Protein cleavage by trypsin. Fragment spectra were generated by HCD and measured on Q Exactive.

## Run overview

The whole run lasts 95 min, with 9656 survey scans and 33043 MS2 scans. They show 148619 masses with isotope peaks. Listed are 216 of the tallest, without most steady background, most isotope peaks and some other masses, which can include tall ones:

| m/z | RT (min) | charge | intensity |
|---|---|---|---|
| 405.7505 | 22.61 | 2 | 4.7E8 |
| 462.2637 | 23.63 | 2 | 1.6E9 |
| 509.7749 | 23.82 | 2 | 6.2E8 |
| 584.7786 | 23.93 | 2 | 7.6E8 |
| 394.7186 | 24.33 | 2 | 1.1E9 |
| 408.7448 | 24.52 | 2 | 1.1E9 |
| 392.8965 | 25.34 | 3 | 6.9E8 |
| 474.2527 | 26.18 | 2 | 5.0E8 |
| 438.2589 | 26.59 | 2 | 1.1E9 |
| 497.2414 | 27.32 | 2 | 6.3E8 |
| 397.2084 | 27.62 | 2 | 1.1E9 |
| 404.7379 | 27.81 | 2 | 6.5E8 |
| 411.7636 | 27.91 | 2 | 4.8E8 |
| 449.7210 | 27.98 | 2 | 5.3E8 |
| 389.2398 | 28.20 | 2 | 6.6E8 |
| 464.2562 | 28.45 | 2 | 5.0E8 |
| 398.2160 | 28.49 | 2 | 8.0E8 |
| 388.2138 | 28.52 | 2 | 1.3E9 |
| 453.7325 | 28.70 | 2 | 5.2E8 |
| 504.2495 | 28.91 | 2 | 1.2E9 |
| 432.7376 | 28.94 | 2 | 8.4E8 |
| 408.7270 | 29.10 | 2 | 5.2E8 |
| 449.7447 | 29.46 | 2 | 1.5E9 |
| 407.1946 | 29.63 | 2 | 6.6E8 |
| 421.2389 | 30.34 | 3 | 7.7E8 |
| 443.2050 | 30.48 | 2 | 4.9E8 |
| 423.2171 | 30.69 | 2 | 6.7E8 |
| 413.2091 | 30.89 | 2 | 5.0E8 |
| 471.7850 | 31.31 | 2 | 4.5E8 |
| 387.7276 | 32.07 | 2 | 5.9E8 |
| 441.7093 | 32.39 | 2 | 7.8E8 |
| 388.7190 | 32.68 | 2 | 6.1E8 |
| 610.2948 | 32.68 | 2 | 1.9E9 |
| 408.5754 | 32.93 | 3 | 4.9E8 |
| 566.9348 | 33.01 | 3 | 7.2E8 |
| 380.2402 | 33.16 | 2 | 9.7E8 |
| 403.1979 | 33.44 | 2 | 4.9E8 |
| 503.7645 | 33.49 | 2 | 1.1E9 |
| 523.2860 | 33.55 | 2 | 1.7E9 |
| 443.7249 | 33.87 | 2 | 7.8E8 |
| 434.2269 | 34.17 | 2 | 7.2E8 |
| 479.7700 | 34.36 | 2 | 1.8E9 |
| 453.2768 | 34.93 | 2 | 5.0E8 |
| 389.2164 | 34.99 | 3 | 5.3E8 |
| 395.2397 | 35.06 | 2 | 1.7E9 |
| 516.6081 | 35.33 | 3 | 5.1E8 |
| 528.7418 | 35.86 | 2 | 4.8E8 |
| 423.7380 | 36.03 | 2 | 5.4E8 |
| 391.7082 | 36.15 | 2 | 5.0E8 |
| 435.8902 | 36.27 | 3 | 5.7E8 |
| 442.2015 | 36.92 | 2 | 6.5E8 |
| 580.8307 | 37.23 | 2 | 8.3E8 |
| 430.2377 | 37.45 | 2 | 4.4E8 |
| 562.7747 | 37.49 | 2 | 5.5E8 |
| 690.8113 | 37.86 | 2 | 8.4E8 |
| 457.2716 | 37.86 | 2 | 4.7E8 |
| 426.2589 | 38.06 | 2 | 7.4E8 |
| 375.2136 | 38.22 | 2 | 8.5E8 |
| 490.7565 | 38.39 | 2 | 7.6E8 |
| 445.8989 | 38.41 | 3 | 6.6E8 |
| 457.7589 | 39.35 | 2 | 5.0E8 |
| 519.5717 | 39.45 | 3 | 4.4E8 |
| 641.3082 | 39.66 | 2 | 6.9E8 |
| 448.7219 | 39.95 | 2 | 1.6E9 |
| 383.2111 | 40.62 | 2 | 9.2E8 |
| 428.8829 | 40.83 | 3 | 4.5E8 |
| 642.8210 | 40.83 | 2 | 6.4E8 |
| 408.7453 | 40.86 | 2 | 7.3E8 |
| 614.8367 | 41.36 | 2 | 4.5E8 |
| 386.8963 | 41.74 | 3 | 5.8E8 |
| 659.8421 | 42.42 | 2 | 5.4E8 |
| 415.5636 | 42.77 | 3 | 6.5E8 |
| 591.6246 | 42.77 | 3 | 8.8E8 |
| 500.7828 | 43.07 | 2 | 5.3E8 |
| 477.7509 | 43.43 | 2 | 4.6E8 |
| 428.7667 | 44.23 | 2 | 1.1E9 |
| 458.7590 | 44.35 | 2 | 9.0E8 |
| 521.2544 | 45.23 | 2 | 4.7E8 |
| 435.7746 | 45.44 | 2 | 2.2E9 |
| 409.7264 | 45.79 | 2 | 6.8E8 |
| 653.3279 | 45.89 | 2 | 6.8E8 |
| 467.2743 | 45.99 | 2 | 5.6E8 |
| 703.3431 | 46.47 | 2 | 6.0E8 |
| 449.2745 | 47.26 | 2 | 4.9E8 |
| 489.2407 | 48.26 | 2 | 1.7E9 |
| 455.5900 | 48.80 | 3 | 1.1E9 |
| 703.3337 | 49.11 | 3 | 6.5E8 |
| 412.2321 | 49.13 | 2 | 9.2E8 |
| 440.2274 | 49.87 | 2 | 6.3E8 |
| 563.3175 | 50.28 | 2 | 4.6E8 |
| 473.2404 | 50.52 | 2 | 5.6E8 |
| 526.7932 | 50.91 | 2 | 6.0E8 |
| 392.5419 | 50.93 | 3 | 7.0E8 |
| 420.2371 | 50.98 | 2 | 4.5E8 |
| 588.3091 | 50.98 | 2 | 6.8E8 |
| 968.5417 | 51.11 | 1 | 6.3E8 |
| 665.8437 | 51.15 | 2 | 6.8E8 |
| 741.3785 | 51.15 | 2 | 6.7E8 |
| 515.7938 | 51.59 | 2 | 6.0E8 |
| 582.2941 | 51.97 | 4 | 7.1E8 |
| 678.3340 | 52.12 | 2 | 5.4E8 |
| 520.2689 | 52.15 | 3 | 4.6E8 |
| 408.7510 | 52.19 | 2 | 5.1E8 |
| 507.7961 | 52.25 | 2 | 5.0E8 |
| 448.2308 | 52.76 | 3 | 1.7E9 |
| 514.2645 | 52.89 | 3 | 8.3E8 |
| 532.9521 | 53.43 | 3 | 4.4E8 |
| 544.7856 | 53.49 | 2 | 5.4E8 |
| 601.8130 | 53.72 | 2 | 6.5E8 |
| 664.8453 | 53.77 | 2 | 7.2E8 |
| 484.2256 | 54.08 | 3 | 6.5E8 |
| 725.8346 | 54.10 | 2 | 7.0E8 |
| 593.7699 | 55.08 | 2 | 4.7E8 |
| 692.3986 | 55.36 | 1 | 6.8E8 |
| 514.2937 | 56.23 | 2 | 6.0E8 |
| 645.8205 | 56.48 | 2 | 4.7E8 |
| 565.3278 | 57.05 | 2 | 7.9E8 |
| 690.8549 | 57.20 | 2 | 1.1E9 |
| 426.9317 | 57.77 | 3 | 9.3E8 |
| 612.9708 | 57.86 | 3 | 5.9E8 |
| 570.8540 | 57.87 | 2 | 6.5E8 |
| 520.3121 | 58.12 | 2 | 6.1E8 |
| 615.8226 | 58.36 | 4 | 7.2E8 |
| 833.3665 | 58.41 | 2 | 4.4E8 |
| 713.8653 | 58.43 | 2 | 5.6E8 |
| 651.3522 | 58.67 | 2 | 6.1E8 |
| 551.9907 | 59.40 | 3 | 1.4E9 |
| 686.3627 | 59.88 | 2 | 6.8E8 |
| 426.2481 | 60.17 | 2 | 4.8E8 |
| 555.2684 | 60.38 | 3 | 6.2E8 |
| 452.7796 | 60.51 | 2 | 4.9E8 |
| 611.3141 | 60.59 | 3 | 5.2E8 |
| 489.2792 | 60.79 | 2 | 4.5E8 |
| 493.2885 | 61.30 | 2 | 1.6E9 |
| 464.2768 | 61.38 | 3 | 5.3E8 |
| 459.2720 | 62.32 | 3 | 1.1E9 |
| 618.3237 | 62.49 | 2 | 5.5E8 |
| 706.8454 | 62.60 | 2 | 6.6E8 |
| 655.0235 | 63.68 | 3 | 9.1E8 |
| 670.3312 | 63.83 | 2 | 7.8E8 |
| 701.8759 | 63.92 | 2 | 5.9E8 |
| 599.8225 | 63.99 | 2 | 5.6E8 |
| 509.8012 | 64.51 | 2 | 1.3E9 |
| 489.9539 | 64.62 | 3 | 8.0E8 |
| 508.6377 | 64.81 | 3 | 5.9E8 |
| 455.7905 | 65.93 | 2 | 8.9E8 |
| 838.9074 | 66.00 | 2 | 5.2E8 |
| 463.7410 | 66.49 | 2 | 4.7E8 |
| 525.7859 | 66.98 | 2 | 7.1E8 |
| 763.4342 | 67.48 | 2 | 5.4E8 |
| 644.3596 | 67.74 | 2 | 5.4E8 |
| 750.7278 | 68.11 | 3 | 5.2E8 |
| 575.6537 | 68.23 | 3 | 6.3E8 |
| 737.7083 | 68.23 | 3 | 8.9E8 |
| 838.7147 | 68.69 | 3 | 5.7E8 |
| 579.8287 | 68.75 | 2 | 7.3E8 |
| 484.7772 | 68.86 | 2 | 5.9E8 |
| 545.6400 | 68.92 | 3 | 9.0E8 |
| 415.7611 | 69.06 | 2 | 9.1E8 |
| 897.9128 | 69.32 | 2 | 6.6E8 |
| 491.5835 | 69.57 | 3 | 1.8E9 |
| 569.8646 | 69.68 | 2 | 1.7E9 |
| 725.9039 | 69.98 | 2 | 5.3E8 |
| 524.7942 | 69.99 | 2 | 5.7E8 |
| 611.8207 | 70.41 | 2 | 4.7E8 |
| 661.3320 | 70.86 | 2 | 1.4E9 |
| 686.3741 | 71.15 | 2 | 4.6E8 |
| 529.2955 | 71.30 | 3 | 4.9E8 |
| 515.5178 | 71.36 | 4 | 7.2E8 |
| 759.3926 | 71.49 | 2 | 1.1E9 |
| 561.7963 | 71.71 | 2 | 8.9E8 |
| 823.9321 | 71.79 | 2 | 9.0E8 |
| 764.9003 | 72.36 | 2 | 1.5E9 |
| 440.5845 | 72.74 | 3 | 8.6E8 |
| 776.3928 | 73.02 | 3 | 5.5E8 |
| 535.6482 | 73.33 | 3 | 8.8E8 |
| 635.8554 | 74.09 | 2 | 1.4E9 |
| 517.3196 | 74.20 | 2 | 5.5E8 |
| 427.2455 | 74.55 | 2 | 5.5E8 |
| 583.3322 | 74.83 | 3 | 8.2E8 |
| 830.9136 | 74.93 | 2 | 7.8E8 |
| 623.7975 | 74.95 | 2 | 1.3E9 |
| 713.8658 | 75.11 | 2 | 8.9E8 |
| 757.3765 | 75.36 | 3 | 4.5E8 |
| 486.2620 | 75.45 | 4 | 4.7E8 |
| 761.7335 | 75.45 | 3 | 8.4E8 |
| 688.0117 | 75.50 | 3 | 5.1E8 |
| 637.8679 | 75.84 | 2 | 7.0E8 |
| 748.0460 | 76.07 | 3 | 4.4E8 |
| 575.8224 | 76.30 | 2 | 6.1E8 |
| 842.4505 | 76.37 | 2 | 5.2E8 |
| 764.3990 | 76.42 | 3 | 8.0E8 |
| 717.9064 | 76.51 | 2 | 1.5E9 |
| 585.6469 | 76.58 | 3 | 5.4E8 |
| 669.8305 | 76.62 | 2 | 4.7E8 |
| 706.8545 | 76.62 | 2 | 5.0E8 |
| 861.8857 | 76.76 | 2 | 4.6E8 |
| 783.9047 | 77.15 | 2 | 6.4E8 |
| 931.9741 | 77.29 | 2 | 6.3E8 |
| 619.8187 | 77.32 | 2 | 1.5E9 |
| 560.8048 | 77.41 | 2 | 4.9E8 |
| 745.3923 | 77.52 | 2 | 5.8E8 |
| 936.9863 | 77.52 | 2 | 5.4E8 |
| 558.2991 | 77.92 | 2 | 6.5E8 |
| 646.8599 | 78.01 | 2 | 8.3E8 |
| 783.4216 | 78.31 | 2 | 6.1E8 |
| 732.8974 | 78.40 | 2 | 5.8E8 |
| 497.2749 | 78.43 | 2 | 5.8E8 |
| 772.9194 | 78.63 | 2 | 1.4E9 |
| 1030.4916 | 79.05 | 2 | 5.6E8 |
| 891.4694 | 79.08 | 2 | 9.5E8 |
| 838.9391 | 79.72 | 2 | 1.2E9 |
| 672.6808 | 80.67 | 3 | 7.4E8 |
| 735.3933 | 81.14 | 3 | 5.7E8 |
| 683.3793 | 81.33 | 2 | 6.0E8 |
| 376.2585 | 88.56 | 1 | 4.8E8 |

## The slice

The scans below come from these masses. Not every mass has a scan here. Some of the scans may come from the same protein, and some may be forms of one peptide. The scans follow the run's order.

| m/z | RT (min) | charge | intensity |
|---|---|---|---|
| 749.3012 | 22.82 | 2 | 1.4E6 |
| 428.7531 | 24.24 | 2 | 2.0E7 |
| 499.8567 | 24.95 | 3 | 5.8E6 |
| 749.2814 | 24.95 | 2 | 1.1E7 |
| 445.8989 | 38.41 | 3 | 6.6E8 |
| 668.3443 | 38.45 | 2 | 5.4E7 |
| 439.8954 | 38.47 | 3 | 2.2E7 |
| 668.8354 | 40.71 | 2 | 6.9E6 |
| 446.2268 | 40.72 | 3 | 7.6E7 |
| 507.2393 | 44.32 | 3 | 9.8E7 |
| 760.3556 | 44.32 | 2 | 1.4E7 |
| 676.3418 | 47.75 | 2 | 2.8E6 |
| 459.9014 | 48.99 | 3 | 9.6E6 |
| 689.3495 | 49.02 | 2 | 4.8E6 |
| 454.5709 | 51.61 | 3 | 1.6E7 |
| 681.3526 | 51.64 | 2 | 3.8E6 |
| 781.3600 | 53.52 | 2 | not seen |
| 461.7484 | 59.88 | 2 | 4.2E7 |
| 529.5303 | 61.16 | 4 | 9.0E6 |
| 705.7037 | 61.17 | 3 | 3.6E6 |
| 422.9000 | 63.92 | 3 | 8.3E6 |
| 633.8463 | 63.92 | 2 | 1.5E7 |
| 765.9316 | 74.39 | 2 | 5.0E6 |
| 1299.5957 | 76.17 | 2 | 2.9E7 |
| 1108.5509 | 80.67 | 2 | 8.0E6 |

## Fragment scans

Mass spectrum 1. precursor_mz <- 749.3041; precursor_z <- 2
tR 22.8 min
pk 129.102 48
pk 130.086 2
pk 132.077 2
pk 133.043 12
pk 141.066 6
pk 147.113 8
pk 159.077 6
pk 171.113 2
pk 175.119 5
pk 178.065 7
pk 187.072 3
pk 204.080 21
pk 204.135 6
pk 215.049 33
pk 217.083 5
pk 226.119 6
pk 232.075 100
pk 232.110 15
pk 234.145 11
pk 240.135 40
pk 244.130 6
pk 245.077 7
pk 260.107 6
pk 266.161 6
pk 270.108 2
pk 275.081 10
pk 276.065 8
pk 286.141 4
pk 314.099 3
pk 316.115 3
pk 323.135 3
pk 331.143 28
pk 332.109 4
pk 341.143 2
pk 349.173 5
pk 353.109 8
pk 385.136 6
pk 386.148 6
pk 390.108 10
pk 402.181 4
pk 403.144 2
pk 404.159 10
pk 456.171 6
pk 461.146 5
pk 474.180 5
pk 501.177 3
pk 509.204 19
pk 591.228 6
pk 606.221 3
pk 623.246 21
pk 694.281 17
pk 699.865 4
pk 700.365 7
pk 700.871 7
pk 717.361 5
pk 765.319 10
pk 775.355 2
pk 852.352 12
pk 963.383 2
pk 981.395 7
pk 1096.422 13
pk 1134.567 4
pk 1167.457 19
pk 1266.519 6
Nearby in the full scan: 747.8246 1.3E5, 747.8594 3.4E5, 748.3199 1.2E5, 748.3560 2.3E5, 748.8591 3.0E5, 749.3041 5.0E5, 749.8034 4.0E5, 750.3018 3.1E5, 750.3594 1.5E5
Putative IDs:
1) AC(cam)VADESAANC(cam)DKS (prob. 99%)
Peaks accounted for: 234.145 -> y2 | 349.173 -> y3 | 509.204 -> y4 | 623.246 -> y5 | 694.281 -> y6 | 765.319 -> y7 | 852.352 -> y8 | 981.395 -> y9 | 1096.422 -> y10 | 1167.457 -> y11 | 1266.519 -> y12 | 232.075 -> b2 | 331.143 -> b3 | 402.181 -> b4 | 606.221 -> y5-NH3 | 963.383 -> y9-H2O | 204.080 -> a2 | 141.066 -> internal SA-H2O | 159.077 -> internal SA | 171.113 -> internal VA | 187.072 -> internal AD | 217.083 -> internal ES | 232.110 -> internal C(cam)V-CO | 244.130 -> internal DK | 245.077 -> internal DE | 260.107 -> internal C(cam)V | 275.081 -> internal NC(cam) | 276.065 -> internal C(cam)D | 286.141 -> internal VAD | 314.099 -> internal DES-H2O | 316.115 -> internal ADE | 332.109 -> internal DES | 390.108 -> internal NC(cam)D | 403.144 -> internal ADES | 404.159 -> internal C(cam)DK | 461.146 -> internal ANC(cam)D | 133.043 -> Imm-C(cam)

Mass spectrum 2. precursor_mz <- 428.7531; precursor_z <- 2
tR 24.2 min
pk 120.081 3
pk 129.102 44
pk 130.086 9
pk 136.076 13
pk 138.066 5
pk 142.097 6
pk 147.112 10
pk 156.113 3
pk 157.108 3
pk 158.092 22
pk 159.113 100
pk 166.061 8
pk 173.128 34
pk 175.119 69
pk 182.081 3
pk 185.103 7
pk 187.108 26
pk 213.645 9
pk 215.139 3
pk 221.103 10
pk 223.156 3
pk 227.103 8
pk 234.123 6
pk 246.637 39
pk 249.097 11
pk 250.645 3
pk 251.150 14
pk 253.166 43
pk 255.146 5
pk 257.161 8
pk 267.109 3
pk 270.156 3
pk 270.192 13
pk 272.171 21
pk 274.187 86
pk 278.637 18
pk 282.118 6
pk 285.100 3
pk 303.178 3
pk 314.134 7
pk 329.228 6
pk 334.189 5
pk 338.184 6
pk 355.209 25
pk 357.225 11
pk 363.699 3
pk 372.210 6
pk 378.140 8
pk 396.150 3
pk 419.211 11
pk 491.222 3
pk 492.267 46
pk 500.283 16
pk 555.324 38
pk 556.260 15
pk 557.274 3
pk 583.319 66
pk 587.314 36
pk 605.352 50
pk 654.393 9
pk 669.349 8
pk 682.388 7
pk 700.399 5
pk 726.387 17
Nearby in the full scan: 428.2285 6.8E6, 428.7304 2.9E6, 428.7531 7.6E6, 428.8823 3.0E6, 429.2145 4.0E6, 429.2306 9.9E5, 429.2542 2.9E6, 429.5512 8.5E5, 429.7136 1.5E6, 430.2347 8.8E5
Putative IDs:
1) IRSPEVR (prob. 98%)
Peaks accounted for: 175.119 -> y1 | 274.187 -> y2 | 500.283 -> y4 | 250.645 -> y4 2+ | 587.314 -> y5 | 372.210 -> y6 2+ | 270.192 -> b2 | 357.225 -> b3 | 583.319 -> b5 | 682.388 -> b6 | 157.108 -> y1-H2O | 158.092 -> y1-NH3 | 257.161 -> y2-NH3 | 726.387 -> y6-NH3 | 363.699 -> y6-NH3 2+ | 253.166 -> b2-NH3 | 329.228 -> a3 | 555.324 -> a5 | 654.393 -> a6 | 314.134 -> internal SPE

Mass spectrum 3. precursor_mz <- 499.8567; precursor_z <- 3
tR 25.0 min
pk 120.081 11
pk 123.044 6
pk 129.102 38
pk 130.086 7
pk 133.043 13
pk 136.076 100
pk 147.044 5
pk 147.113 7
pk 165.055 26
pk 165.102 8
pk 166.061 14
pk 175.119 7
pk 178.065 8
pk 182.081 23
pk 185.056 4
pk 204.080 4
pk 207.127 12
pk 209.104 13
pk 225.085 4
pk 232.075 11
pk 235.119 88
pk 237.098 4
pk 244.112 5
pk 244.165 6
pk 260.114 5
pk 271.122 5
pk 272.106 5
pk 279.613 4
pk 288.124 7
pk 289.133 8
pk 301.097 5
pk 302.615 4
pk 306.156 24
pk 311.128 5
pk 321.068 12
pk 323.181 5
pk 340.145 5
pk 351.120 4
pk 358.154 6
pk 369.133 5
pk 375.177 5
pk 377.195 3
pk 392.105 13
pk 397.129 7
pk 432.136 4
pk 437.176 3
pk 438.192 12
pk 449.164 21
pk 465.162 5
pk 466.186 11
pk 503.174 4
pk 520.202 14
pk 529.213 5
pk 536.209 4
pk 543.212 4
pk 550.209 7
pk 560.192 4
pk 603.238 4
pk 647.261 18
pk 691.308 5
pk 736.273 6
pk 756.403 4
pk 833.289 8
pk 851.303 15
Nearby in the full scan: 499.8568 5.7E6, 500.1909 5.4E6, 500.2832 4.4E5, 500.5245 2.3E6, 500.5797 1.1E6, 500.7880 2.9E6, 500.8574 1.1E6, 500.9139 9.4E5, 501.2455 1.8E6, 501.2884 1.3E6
Putative IDs:
1) KC(cam)C(cam)ATDDPHAC(cam)Y (prob. 99%)
Peaks accounted for: 182.081 -> y1 | 550.209 -> y4 | 647.261 -> y5 | 289.133 -> b2 | 449.164 -> b3 | 225.085 -> b3 2+ | 520.202 -> b4 | 311.128 -> b5 2+ | 736.273 -> b6 | 851.303 -> b7 | 543.212 -> b9 2+ | 271.122 -> b2-H2O | 272.106 -> b2-NH3 | 432.136 -> b3-NH3 | 503.174 -> b4-NH3 | 603.238 -> b5-H2O | 302.615 -> b5-NH3 2+ | 833.289 -> b7-H2O | 306.156 -> internal PHA | 369.133 -> internal HAC(cam) | 392.105 -> internal C(cam)C(cam)A | 466.186 -> internal PHAC(cam) | 133.043 -> Imm-C(cam) | 136.076 -> Imm-Y

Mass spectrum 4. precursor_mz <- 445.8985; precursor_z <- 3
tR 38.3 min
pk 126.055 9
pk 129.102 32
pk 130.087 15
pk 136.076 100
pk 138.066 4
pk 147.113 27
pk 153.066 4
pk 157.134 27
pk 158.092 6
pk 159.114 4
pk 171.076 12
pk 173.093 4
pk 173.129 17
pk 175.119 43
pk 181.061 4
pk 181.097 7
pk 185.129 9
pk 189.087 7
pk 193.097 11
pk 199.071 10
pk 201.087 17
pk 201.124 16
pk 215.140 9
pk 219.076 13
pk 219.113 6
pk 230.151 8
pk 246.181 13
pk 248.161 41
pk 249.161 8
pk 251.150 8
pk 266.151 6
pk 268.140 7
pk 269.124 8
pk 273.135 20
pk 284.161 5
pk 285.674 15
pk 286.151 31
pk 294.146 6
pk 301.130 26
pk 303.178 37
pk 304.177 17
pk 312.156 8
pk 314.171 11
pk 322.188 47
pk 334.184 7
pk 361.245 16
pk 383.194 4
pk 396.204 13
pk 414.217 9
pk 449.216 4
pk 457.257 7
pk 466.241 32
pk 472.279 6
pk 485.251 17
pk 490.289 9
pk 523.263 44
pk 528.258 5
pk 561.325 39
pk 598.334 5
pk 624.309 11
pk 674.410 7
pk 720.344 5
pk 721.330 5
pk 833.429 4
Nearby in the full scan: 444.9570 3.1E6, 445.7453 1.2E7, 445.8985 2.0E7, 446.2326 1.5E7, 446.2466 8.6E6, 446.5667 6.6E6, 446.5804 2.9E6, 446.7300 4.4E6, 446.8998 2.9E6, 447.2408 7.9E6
Putative IDs:
1) AIHYLNTGYQR (prob. 99%)
Peaks accounted for: 175.119 -> y1 | 303.178 -> y2 | 466.241 -> y3 | 523.263 -> y4 | 624.309 -> y5 | 185.129 -> b2 | 322.188 -> b3 | 485.251 -> b4 | 598.334 -> b5 | 158.092 -> y1-NH3 | 286.151 -> y2-NH3 | 449.216 -> y3-NH3 | 720.344 -> y6-H2O | 721.330 -> y6-NH3 | 833.429 -> y7-H2O | 304.177 -> b3-H2O | 157.134 -> a2 | 457.257 -> a4 | 251.150 -> internal IH | 273.135 -> internal HY-CO | 301.130 -> internal HY | 414.217 -> internal IHY | 528.258 -> internal HYLN | 136.076 -> Imm-Y

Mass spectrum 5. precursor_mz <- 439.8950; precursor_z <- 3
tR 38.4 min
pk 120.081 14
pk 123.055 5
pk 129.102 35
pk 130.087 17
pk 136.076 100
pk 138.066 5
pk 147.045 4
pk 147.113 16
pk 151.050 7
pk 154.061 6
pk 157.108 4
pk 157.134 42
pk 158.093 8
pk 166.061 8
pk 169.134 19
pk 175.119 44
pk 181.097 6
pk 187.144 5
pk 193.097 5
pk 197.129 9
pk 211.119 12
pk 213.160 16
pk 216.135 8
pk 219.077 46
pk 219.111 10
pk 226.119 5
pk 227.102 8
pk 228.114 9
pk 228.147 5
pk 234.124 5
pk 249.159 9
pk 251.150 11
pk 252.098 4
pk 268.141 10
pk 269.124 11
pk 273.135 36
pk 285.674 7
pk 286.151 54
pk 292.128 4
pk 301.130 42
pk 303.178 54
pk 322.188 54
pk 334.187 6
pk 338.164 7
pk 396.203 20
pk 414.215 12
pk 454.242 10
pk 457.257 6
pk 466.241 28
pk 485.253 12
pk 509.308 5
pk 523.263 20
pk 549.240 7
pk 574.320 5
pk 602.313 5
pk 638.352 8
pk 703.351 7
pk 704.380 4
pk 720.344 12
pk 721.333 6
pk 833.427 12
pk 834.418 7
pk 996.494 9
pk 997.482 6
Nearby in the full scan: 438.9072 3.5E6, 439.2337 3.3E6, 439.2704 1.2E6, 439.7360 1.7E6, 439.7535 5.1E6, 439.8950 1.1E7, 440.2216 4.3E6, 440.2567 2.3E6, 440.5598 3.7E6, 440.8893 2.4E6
Compared with scan 4, this peptide measures about 18.01 Da lighter. The peaks in common include scan 4's b3, b4, y1, y2, y3 and y4.
Putative IDs:
1) AIHYLNT(-h2o)GYQR (prob. 85%)
Peaks accounted for: 175.119 -> y1 | 303.178 -> y2 | 466.241 -> y3 | 523.263 -> y4 | 720.344 -> y6 | 833.427 -> y7 | 996.494 -> y8 | 322.188 -> b3 | 485.253 -> b4 | 157.108 -> y1-H2O | 158.093 -> y1-NH3 | 286.151 -> y2-NH3 | 234.124 -> b4-H2O 2+ | 997.482 -> b9-H2O | 157.134 -> a2 | 457.257 -> a4 | 251.150 -> internal IH | 273.135 -> internal HY-CO | 292.128 -> internal YQ | 301.130 -> internal HY | 414.215 -> internal IHY | 136.076 -> Imm-Y

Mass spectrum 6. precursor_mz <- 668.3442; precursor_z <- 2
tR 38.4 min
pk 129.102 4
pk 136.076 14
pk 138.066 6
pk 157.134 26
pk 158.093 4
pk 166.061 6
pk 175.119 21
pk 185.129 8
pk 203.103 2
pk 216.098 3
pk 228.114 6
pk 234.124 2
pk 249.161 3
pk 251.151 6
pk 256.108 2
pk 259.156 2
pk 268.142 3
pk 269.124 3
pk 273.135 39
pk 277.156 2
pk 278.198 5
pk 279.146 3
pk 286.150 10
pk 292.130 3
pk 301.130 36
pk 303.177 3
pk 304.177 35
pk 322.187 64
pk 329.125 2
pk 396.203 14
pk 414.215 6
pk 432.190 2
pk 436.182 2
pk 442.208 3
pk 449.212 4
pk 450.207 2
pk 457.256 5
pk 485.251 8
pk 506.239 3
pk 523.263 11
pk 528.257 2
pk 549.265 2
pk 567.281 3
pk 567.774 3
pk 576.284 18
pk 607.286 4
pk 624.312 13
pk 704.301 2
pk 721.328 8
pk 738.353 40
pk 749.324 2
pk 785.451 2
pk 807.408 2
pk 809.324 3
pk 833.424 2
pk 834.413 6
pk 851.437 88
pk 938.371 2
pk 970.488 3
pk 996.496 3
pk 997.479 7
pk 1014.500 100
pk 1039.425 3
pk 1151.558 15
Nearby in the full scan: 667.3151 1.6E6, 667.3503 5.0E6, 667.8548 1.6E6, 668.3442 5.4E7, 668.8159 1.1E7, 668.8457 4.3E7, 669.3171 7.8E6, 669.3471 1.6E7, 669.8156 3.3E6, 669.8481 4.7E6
Same neutral mass as scan 4, at another charge and at about the same time. The peaks in common include scan 4's b2, b3, b4, y1, y2, y4 and y5.
Putative IDs:
1) AIHYLNTGYQR (prob. 99%)
Peaks accounted for: 175.119 -> y1 | 303.177 -> y2 | 523.263 -> y4 | 624.312 -> y5 | 738.353 -> y6 | 851.437 -> y7 | 1014.500 -> y8 | 1151.558 -> y9 | 576.284 -> y9 2+ | 185.129 -> b2 | 322.187 -> b3 | 485.251 -> b4 | 158.093 -> y1-NH3 | 286.150 -> y2-NH3 | 449.212 -> y3-NH3 | 506.239 -> y4-NH3 | 607.286 -> y5-NH3 | 721.328 -> y6-NH3 | 833.424 -> y7-H2O | 834.413 -> y7-NH3 | 996.496 -> y8-H2O | 997.479 -> y8-NH3 | 567.281 -> y9-H2O 2+ | 567.774 -> y9-NH3 2+ | 304.177 -> b3-H2O | 157.134 -> a2 | 457.256 -> a4 | 216.098 -> internal NT | 249.161 -> internal YL-CO | 251.151 -> internal IH | 273.135 -> internal HY-CO | 277.156 -> internal YL | 292.130 -> internal YQ | 301.130 -> internal HY | 414.215 -> internal IHY | 436.182 -> internal NTGY | 528.257 -> internal HYLN | 136.076 -> Imm-Y

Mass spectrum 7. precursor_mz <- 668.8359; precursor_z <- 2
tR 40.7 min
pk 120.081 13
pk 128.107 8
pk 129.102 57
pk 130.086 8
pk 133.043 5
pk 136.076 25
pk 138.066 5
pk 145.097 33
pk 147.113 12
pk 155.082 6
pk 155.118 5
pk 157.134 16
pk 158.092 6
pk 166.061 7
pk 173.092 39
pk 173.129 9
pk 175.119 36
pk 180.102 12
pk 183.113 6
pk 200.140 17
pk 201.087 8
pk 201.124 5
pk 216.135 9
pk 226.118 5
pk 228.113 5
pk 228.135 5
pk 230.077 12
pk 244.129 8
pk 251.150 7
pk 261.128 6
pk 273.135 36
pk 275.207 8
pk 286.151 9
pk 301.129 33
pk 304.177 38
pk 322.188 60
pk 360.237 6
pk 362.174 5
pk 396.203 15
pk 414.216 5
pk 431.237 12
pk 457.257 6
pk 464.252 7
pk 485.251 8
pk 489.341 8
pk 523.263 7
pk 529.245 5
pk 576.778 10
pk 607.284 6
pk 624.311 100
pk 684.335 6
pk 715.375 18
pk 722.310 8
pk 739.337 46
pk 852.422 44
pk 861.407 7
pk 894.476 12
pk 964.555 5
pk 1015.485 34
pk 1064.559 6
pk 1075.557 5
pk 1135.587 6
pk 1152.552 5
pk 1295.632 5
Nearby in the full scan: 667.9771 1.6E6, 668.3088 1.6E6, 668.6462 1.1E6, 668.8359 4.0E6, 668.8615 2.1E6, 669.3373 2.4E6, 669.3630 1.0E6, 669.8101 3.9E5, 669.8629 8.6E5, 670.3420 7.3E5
Relative to scan 6, this peptide measures about 0.98 Da heavier. Recurring here: that scan's b3, b4, y1, y4 and y5. Moved by the same mass, divided by the ion's charge: that scan's y6 to 739.337, y7 to 852.422, y8 to 1015.485, y9 to 1152.552, y9 2+ to 576.778.
Putative IDs:
1) AIHYLN(deam)TGYQR (prob. 99%)
Peaks accounted for: 175.119 -> y1 | 523.263 -> y4 | 624.311 -> y5 | 739.337 -> y6 | 852.422 -> y7 | 1015.485 -> y8 | 1152.552 -> y9 | 576.778 -> y9 2+ | 322.188 -> b3 | 485.251 -> b4 | 158.092 -> y1-NH3 | 286.151 -> y2-NH3 | 607.284 -> y5-NH3 | 722.310 -> y6-NH3 | 304.177 -> b3-H2O | 157.134 -> a2 | 457.257 -> a4 | 251.150 -> internal IH | 273.135 -> internal HY-CO | 301.129 -> internal HY | 414.216 -> internal IHY | 529.245 -> internal HYLN(deam) | 136.076 -> Imm-Y

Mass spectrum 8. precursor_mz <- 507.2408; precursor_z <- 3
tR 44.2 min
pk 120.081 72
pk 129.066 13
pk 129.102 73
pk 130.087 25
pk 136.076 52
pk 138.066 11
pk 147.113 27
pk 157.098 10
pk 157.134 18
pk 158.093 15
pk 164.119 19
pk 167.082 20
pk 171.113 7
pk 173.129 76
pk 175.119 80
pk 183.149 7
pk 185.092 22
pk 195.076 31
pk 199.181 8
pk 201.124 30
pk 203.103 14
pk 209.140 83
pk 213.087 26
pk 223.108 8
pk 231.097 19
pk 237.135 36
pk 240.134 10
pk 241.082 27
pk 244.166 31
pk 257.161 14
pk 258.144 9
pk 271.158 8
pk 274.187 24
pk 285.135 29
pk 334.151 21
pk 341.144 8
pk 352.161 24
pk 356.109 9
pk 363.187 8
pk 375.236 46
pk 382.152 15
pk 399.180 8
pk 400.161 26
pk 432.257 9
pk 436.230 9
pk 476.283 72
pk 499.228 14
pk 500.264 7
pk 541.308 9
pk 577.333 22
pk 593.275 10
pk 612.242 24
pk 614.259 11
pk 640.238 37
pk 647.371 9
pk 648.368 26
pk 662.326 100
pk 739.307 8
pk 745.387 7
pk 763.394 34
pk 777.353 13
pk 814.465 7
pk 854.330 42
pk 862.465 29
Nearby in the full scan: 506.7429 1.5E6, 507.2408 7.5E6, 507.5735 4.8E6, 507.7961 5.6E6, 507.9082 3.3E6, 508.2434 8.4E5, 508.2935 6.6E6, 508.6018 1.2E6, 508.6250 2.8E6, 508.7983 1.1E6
Putative IDs:
1) EEDFHVDATTTVR (prob. 99%)
Peaks accounted for: 175.119 -> y1 | 274.187 -> y2 | 375.236 -> y3 | 476.283 -> y4 | 577.333 -> y5 | 648.368 -> y6 | 763.394 -> y7 | 862.465 -> y8 | 500.264 -> y9 2+ | 158.093 -> y1-NH3 | 257.161 -> y2-NH3 | 745.387 -> y7-H2O | 241.082 -> b2-H2O | 356.109 -> b3-H2O | 640.238 -> b5-H2O | 739.307 -> b6-H2O | 854.330 -> b7-H2O | 231.097 -> a2 | 352.161 -> internal HVD | 400.161 -> internal DFH | 499.228 -> internal DFHV | 120.081 -> Imm-F

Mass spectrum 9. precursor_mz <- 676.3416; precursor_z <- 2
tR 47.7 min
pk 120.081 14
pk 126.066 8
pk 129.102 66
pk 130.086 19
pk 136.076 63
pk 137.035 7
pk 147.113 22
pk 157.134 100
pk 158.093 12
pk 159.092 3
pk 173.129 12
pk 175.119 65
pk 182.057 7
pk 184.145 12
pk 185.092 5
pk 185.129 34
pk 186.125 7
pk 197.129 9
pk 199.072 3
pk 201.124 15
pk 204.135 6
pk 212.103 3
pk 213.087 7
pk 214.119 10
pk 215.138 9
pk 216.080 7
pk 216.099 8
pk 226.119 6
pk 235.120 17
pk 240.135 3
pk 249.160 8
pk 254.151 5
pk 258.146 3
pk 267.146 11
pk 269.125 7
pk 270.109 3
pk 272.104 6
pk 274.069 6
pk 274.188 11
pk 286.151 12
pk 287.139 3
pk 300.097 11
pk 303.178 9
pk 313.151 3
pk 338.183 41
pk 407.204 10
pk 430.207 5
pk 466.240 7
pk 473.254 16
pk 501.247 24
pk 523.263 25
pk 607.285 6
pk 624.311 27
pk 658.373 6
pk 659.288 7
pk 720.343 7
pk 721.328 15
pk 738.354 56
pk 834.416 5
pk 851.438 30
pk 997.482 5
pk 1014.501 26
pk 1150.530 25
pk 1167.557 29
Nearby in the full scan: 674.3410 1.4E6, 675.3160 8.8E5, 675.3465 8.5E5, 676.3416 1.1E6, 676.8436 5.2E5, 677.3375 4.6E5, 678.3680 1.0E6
Compared with scan 6, the neutral mass is about 15.99 Da heavier. Recurring here: that scan's b2, y1, y2, y4, y5, y6, y7 and y8. Moved by the same mass: that scan's b3 to 338.183, b4 to 501.247, y9 to 1167.557.
Putative IDs:
1) AIH(ox)YLNTGYQR (prob. 90%)
Peaks accounted for: 175.119 -> y1 | 303.178 -> y2 | 466.240 -> y3 | 523.263 -> y4 | 624.311 -> y5 | 738.354 -> y6 | 851.438 -> y7 | 1014.501 -> y8 | 1167.557 -> y9 | 185.129 -> b2 | 338.183 -> b3 | 501.247 -> b4 | 158.093 -> y1-NH3 | 286.151 -> y2-NH3 | 607.285 -> y5-NH3 | 720.343 -> y6-H2O | 721.328 -> y6-NH3 | 834.416 -> y7-NH3 | 997.482 -> y8-NH3 | 1150.530 -> y9-NH3 | 157.134 -> a2 | 473.254 -> a4 | 216.099 -> internal NT | 267.146 -> internal IH(ox) | 430.207 -> internal IH(ox)Y | 136.076 -> Imm-Y

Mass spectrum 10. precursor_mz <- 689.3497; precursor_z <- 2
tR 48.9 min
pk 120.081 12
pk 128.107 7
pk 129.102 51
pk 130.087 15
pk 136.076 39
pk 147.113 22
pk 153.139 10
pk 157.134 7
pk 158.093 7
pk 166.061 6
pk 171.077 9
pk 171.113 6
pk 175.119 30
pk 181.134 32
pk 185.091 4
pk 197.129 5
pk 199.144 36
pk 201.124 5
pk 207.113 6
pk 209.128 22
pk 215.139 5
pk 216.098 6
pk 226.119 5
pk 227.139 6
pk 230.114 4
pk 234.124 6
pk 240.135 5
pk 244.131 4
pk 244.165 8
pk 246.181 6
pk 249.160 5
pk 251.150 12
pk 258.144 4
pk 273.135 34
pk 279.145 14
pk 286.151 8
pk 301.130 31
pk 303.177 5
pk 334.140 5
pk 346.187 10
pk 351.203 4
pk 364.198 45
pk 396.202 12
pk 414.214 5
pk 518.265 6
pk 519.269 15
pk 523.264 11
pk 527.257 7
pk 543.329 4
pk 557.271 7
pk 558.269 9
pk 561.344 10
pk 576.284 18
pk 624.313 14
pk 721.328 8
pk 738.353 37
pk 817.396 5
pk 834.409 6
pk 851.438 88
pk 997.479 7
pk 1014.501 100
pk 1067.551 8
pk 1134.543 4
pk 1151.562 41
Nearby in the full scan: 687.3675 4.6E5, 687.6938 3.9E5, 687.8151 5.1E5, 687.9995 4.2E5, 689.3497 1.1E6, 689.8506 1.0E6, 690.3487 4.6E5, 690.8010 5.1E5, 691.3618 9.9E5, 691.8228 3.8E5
Compared with scan 6, this peptide measures about 42.01 Da heavier. Shared peaks include that scan's y2, y4, y5, y6, y7, y8, y9 and y9 2+. Shifted by that mass: that scan's b2 to 227.139, b3 to 364.198, b4 to 527.257.
Putative IDs:
1) (ac)-AIHYLNTGYQR (prob. 90%)
Peaks accounted for: 175.119 -> y1 | 303.177 -> y2 | 523.264 -> y4 | 624.313 -> y5 | 738.353 -> y6 | 851.438 -> y7 | 1014.501 -> y8 | 1151.562 -> y9 | 576.284 -> y9 2+ | 227.139 -> b2 | 364.198 -> b3 | 527.257 -> b4 | 158.093 -> y1-NH3 | 286.151 -> y2-NH3 | 721.328 -> y6-NH3 | 834.409 -> y7-NH3 | 997.479 -> y8-NH3 | 1134.543 -> y9-NH3 | 209.128 -> b2-H2O | 346.187 -> b3-H2O | 199.144 -> a2 | 216.098 -> internal NT | 251.150 -> internal IH | 273.135 -> internal HY-CO | 301.130 -> internal HY | 414.214 -> internal IHY | 136.076 -> Imm-Y

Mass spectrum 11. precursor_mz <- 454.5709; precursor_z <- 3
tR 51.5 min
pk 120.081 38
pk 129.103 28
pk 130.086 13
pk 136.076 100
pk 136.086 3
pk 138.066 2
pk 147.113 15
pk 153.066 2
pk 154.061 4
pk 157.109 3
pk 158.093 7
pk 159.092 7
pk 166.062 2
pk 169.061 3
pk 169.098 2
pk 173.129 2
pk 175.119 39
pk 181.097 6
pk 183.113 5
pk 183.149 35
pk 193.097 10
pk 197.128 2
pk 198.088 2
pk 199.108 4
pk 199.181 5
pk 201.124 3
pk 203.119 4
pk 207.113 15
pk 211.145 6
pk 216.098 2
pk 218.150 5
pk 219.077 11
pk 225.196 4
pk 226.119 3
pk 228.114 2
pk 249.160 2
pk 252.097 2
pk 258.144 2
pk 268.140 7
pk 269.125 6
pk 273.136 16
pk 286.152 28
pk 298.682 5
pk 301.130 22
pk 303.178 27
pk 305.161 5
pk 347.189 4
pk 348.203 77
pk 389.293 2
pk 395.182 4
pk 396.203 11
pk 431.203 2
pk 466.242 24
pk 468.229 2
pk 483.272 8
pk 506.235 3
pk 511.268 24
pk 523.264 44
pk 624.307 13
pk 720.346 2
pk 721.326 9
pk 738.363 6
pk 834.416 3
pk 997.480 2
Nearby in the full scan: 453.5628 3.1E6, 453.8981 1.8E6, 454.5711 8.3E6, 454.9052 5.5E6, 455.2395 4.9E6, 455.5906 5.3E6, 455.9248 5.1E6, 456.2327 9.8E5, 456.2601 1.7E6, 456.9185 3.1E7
Compared with scan 6, this peptide measures about 26.02 Da heavier. Recurring here: scan 6's y1, y2, y4 and y5. Moved by the same mass: scan 6's b2 to 211.145, b3 to 348.203, b4 to 511.268.
Putative IDs:
1) (+26)-AIHYLNTGYQR (prob. 90%)
Peaks accounted for: 175.119 -> y1 | 303.178 -> y2 | 466.242 -> y3 | 523.264 -> y4 | 624.307 -> y5 | 211.145 -> b2 | 348.203 -> b3 | 511.268 -> b4 | 157.109 -> y1-H2O | 158.093 -> y1-NH3 | 286.152 -> y2-NH3 | 506.235 -> y4-NH3 | 720.346 -> y6-H2O | 721.326 -> y6-NH3 | 834.416 -> y7-NH3 | 997.480 -> y8-NH3 | 183.149 -> a2 | 483.272 -> a4 | 198.088 -> internal NT-H2O | 216.098 -> internal NT | 273.136 -> internal HY-CO | 301.130 -> internal HY | 136.076 -> Imm-Y

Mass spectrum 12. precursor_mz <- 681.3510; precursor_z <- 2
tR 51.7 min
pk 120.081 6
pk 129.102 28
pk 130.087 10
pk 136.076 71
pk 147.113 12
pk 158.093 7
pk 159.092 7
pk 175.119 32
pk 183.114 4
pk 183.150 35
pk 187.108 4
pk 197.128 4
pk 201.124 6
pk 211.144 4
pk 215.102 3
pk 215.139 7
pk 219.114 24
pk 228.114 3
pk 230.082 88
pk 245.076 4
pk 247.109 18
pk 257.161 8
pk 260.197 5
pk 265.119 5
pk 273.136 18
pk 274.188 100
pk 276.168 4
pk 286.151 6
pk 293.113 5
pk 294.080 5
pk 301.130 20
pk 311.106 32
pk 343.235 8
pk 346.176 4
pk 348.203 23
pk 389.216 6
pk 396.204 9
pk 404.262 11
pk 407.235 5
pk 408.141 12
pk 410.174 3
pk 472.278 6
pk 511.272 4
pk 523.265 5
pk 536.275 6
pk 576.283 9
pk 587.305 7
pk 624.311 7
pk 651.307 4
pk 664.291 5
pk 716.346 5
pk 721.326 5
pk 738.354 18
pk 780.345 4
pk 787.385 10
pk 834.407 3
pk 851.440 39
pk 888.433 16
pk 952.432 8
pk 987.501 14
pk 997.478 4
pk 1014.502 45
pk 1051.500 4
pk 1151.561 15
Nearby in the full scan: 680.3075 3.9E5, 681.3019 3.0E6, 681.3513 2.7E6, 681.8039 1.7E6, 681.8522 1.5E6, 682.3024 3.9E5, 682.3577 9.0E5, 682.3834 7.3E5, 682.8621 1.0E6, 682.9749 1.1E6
The same neutral mass as scan 11, at another charge and at about the same time. Shared peaks include that scan's b2, b3, b4, y1, y4 and y5.
Putative IDs:
1) (+26)-AIHYLNTGYQR (prob. 80%)
Peaks accounted for: 175.119 -> y1 | 523.265 -> y4 | 624.311 -> y5 | 738.354 -> y6 | 851.440 -> y7 | 1014.502 -> y8 | 1151.561 -> y9 | 576.283 -> y9 2+ | 211.144 -> b2 | 348.203 -> b3 | 511.272 -> b4 | 158.093 -> y1-NH3 | 286.151 -> y2-NH3 | 721.326 -> y6-NH3 | 834.407 -> y7-NH3 | 997.478 -> y8-NH3 | 183.150 -> a2 | 136.076 -> Imm-Y

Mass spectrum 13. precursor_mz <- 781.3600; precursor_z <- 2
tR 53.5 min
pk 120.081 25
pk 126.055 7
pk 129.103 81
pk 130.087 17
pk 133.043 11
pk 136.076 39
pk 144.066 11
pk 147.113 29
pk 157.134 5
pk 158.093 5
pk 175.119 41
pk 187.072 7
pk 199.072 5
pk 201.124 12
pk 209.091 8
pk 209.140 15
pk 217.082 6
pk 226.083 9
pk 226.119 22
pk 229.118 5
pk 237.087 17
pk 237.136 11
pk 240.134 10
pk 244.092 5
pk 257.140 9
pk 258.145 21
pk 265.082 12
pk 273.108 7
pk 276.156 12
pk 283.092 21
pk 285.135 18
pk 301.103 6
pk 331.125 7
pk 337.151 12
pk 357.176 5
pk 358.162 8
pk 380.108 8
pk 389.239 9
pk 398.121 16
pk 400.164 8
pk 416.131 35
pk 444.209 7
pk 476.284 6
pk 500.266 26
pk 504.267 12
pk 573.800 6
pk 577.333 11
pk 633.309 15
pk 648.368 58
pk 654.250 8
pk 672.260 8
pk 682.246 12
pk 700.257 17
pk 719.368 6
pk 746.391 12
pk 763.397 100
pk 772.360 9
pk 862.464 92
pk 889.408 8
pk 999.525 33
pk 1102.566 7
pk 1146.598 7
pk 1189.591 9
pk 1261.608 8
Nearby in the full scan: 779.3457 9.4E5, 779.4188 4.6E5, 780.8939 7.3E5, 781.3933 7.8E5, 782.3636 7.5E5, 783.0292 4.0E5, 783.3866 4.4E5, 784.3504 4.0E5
Compared with scan 8, the neutral mass is about 42.00 Da heavier. Recurring here: that scan's y1, y4, y5, y6, y7, y8 and y9 2+.
Putative IDs:
1) (ac)-EEDFHVDATTTVR (prob. 75%)
Peaks accounted for: 175.119 -> y1 | 476.284 -> y4 | 577.333 -> y5 | 648.368 -> y6 | 763.397 -> y7 | 862.464 -> y8 | 999.525 -> y9 | 500.266 -> y9 2+ | 1146.598 -> y10 | 573.800 -> y10 2+ | 1261.608 -> y11 | 301.103 -> b2 | 416.131 -> b3 | 700.257 -> b5 | 400.164 -> b6 2+ | 158.093 -> y1-NH3 | 283.092 -> b2-H2O | 398.121 -> b3-H2O | 682.246 -> b5-H2O | 144.066 -> a1 | 273.108 -> a2 | 672.260 -> a5 | 772.360 -> p-H2O 2+ | 187.072 -> internal DA | 201.124 -> internal TV | 209.140 -> internal HV-CO | 237.136 -> internal HV | 257.140 -> internal FH-CO | 285.135 -> internal FH | 120.081 -> Imm-F

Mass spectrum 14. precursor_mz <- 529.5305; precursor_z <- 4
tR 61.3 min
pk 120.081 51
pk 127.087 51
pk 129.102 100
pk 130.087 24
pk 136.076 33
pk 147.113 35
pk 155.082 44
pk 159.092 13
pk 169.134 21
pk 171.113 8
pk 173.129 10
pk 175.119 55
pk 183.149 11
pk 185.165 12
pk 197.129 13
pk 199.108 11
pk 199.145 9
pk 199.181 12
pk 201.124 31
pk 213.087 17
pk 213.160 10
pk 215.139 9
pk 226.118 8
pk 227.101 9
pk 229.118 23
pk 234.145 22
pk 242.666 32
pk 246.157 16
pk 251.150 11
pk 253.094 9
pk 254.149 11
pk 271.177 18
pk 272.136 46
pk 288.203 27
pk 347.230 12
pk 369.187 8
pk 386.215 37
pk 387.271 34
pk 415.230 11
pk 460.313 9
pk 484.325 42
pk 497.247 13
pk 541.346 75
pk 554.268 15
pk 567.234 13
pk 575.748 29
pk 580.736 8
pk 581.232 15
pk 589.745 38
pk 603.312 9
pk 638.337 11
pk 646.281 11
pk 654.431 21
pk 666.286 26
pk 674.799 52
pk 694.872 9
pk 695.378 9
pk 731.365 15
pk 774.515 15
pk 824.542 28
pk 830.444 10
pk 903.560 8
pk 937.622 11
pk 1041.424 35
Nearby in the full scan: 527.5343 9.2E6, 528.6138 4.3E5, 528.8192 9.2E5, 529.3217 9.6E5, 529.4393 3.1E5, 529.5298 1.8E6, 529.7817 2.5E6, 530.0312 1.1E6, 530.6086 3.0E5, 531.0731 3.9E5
Putative IDs:
1) RDPQGENEDHLGILGPVIR (prob. 99%)
Peaks accounted for: 175.119 -> y1 | 288.203 -> y2 | 387.271 -> y3 | 484.325 -> y4 | 242.666 -> y4 2+ | 541.346 -> y5 | 271.177 -> y5 2+ | 654.431 -> y6 | 824.542 -> y8 | 937.622 -> y9 | 272.136 -> b2 | 369.187 -> b3 | 497.247 -> b4 | 554.268 -> b5 | 1041.424 -> b9 | 589.745 -> b10 2+ | 646.281 -> b11 2+ | 674.799 -> b12 2+ | 666.286 -> b6-NH3 | 580.736 -> b10-H2O 2+ | 581.232 -> b10-NH3 2+ | 127.087 -> internal GP-CO | 155.082 -> internal GP | 169.134 -> internal PV-CO | 171.113 -> internal LG | 185.165 -> internal VI-CO | 197.129 -> internal PV | 213.087 -> internal DP | 213.160 -> internal VI | 226.118 -> internal PQ | 251.150 -> internal HL | 253.094 -> internal DH | 254.149 -> internal GPV

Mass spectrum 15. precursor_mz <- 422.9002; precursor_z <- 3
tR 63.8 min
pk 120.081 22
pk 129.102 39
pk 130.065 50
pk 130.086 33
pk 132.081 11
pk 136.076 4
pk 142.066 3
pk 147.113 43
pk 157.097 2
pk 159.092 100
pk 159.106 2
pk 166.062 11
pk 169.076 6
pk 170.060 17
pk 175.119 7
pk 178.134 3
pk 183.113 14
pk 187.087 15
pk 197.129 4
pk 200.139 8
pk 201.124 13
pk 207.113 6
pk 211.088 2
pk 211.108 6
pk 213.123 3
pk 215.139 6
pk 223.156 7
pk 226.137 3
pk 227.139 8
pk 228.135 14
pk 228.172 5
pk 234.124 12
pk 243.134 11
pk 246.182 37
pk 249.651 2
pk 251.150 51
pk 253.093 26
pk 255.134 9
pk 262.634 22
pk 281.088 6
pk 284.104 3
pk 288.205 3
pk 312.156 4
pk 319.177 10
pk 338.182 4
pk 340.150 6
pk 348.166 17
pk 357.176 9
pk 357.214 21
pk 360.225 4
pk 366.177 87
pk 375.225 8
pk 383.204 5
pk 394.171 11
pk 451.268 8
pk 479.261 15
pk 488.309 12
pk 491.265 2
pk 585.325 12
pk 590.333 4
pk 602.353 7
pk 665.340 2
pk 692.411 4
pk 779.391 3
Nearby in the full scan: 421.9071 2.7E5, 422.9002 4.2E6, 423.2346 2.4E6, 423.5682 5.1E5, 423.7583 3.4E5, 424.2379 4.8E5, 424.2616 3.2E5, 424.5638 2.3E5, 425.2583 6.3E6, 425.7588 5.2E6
Putative IDs:
1) LHDIWNLEVK (prob. 99%)
Peaks accounted for: 147.113 -> y1 | 246.182 -> y2 | 375.225 -> y3 | 488.309 -> y4 | 602.353 -> y5 | 251.150 -> b2 | 366.177 -> b3 | 479.261 -> b4 | 665.340 -> b5 | 779.391 -> b6 | 129.102 -> y1-H2O | 130.086 -> y1-NH3 | 228.172 -> y2-H2O | 357.214 -> y3-H2O | 585.325 -> y5-NH3 | 348.166 -> b3-H2O | 223.156 -> a2 | 338.182 -> a3 | 451.268 -> a4 | 200.139 -> internal NL-CO | 215.139 -> internal LE-CO | 228.135 -> internal NL | 243.134 -> internal LE | 253.093 -> internal HD | 357.176 -> internal NLE | 159.092 -> Imm-W

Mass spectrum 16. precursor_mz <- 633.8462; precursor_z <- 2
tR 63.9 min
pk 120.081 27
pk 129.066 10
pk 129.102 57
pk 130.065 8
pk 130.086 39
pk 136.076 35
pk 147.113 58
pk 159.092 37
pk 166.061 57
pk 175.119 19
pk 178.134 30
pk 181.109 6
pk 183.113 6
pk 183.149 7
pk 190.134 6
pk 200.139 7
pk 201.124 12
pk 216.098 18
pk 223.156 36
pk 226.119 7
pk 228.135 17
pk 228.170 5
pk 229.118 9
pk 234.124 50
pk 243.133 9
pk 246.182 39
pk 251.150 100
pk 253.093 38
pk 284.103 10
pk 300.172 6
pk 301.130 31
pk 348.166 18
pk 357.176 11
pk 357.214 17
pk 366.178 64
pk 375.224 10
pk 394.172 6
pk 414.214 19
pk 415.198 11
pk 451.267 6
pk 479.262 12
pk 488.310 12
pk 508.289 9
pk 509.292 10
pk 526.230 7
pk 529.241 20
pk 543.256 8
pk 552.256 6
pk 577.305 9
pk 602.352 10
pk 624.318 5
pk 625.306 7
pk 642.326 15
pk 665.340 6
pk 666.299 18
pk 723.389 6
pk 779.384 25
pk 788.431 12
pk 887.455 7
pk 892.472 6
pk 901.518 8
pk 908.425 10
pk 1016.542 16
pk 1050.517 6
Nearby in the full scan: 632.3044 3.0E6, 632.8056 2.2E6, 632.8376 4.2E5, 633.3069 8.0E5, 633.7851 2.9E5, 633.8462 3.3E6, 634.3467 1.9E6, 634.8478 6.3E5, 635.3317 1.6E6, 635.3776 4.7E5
The same neutral mass as scan 15, in a different charge state and at about the same time. Recurring here: that scan's b4, b5, b6, y1, y2, y3, y4 and y5.
Putative IDs:
1) LHDIWNLEVK (prob. 99%)
Peaks accounted for: 147.113 -> y1 | 246.182 -> y2 | 375.224 -> y3 | 488.310 -> y4 | 602.352 -> y5 | 788.431 -> y6 | 901.518 -> y7 | 1016.542 -> y8 | 577.305 -> y9 2+ | 251.150 -> b2 | 366.178 -> b3 | 479.262 -> b4 | 665.340 -> b5 | 779.384 -> b6 | 892.472 -> b7 | 129.102 -> y1-H2O | 130.086 -> y1-NH3 | 228.170 -> y2-H2O | 357.214 -> y3-H2O | 348.166 -> b3-H2O | 223.156 -> a2 | 451.267 -> a4 | 200.139 -> internal NL-CO | 201.124 -> internal DI-CO | 228.135 -> internal NL | 229.118 -> internal DI | 243.133 -> internal LE | 253.093 -> internal HD | 300.172 -> internal IW | 301.130 -> internal WN | 357.176 -> internal NLE | 414.214 -> internal IWN | 415.198 -> internal DIW | 529.241 -> internal DIWN | 543.256 -> internal WNLE | 552.256 -> internal HDIW | 159.092 -> Imm-W

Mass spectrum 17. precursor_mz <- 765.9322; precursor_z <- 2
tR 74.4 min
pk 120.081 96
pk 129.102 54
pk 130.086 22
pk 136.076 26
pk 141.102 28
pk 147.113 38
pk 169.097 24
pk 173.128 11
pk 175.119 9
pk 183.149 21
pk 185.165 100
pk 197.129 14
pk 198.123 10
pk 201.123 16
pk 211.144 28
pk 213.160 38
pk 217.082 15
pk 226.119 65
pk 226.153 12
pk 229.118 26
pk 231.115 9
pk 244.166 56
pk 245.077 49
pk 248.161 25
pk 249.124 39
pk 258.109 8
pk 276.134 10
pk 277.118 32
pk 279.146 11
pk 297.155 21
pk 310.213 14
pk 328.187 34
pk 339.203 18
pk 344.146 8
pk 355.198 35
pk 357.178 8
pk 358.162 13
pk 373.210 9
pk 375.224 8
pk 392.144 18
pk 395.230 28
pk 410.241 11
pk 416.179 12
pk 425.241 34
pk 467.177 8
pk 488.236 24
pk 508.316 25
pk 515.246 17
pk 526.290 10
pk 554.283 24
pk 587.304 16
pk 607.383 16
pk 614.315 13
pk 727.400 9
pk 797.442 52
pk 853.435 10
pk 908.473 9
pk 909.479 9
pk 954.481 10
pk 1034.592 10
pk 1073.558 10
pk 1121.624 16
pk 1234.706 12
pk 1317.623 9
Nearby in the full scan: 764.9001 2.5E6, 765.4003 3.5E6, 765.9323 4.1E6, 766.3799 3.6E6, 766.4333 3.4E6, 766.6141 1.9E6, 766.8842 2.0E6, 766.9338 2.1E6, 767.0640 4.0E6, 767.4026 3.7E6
Putative IDs:
1) APQLSAQEVVLFTK (prob. 99%)
Peaks accounted for: 147.113 -> y1 | 248.161 -> y2 | 395.230 -> y3 | 508.316 -> y4 | 607.383 -> y5 | 1034.592 -> y9 | 1121.624 -> y10 | 1234.706 -> y11 | 169.097 -> b2 | 297.155 -> b3 | 410.241 -> b4 | 129.102 -> y1-H2O | 130.086 -> y1-NH3 | 279.146 -> b3-H2O | 141.102 -> a2 | 328.187 -> internal EVV | 339.203 -> internal PQL | 357.178 -> internal QEV | 416.179 -> internal SAQE | 120.081 -> Imm-F

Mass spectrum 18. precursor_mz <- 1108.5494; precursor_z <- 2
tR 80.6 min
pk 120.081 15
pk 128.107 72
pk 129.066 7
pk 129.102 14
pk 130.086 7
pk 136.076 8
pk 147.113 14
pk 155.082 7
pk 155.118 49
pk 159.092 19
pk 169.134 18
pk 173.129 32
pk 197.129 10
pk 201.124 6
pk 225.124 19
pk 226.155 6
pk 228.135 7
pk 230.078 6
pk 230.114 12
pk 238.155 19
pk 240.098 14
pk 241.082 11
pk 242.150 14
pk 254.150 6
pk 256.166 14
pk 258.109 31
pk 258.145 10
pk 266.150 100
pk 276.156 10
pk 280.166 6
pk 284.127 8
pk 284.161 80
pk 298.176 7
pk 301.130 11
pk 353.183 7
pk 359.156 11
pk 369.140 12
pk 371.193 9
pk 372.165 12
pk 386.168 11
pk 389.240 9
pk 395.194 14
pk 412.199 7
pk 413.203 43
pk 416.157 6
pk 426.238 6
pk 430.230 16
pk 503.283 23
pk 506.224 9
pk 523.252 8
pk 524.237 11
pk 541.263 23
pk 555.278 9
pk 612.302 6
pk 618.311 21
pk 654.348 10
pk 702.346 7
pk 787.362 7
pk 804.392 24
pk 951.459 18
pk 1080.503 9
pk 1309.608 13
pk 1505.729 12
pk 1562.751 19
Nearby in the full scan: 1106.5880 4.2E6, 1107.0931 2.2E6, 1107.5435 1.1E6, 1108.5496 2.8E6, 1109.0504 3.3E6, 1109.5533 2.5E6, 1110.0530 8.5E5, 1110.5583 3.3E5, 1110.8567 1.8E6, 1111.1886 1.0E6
Putative IDs:
1) (ac)-LQEQLGPVTQEFWDNLEK (prob. 45%)
Peaks accounted for: 147.113 -> y1 | 276.156 -> y2 | 389.240 -> y3 | 503.283 -> y4 | 618.311 -> y5 | 804.392 -> y6 | 951.459 -> y7 | 1080.503 -> y8 | 1309.608 -> y10 | 1505.729 -> y12 | 1562.751 -> y13 | 284.161 -> b2 | 413.203 -> b3 | 541.263 -> b4 | 654.348 -> b5 | 129.102 -> y1-H2O | 130.086 -> y1-NH3 | 258.145 -> y2-H2O | 787.362 -> y6-NH3 | 266.150 -> b2-H2O | 395.194 -> b3-H2O | 523.252 -> b4-H2O | 524.237 -> b4-NH3 | 128.107 -> a1 | 256.166 -> a2 | 155.082 -> internal GP | 169.134 -> internal PV-CO | 173.129 -> internal VT-CO | 197.129 -> internal PV | 201.124 -> internal VT | 228.135 -> internal NL | 230.078 -> internal DN | 230.114 -> internal TQ | 240.098 -> internal QE-H2O | 242.150 -> internal QL | 254.150 -> internal GPV | 258.109 -> internal QE | 280.166 -> internal PVT-H2O | 298.176 -> internal PVT | 353.183 -> internal EQL-H2O | 359.156 -> internal TQE | 371.193 -> internal EQL | 386.168 -> internal QEQ | 416.157 -> internal WDN | 426.238 -> internal PVTQ | 506.224 -> internal TQEF | 555.278 -> internal PVTQE | 702.346 -> internal PVTQEF | 120.081 -> Imm-F | 159.092 -> Imm-W

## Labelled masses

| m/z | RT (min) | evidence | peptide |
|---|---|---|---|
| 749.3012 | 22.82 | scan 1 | AC(cam)VADESAANC(cam)DKS |
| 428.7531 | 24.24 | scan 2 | IRSPEVR |
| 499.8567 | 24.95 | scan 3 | KC(cam)C(cam)ATDDPHAC(cam)Y |
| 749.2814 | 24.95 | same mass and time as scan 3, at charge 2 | KC(cam)C(cam)ATDDPHAC(cam)Y |
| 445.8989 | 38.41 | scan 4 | AIHYLNTGYQR |
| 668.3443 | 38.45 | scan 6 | AIHYLNTGYQR |
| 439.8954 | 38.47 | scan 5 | AIHYLNT(-h2o)GYQR |
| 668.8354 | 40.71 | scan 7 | AIHYLN(deam)TGYQR |
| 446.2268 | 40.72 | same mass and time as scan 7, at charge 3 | AIHYLN(deam)TGYQR |
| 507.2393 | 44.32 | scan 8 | EEDFHVDATTTVR |
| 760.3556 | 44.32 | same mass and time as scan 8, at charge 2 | EEDFHVDATTTVR |
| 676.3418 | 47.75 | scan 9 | AIH(ox)YLNTGYQR |
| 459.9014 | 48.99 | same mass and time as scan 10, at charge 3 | (ac)-AIHYLNTGYQR |
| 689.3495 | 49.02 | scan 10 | (ac)-AIHYLNTGYQR |
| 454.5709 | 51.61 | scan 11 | (+26)-AIHYLNTGYQR |
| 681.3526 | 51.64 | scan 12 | (+26)-AIHYLNTGYQR (uncertain) |
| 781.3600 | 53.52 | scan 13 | (ac)-EEDFHVDATTTVR (uncertain) |
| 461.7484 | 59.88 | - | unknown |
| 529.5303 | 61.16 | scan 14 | RDPQGENEDHLGILGPVIR |
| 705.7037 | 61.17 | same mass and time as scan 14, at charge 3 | RDPQGENEDHLGILGPVIR |
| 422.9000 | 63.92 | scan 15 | LHDIWNLEVK |
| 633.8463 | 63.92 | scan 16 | LHDIWNLEVK |
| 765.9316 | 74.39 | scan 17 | APQLSAQEVVLFTK |
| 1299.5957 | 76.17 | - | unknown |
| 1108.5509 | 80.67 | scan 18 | (ac)-LQEQLGPVTQEFWDNLEK (only a guess) |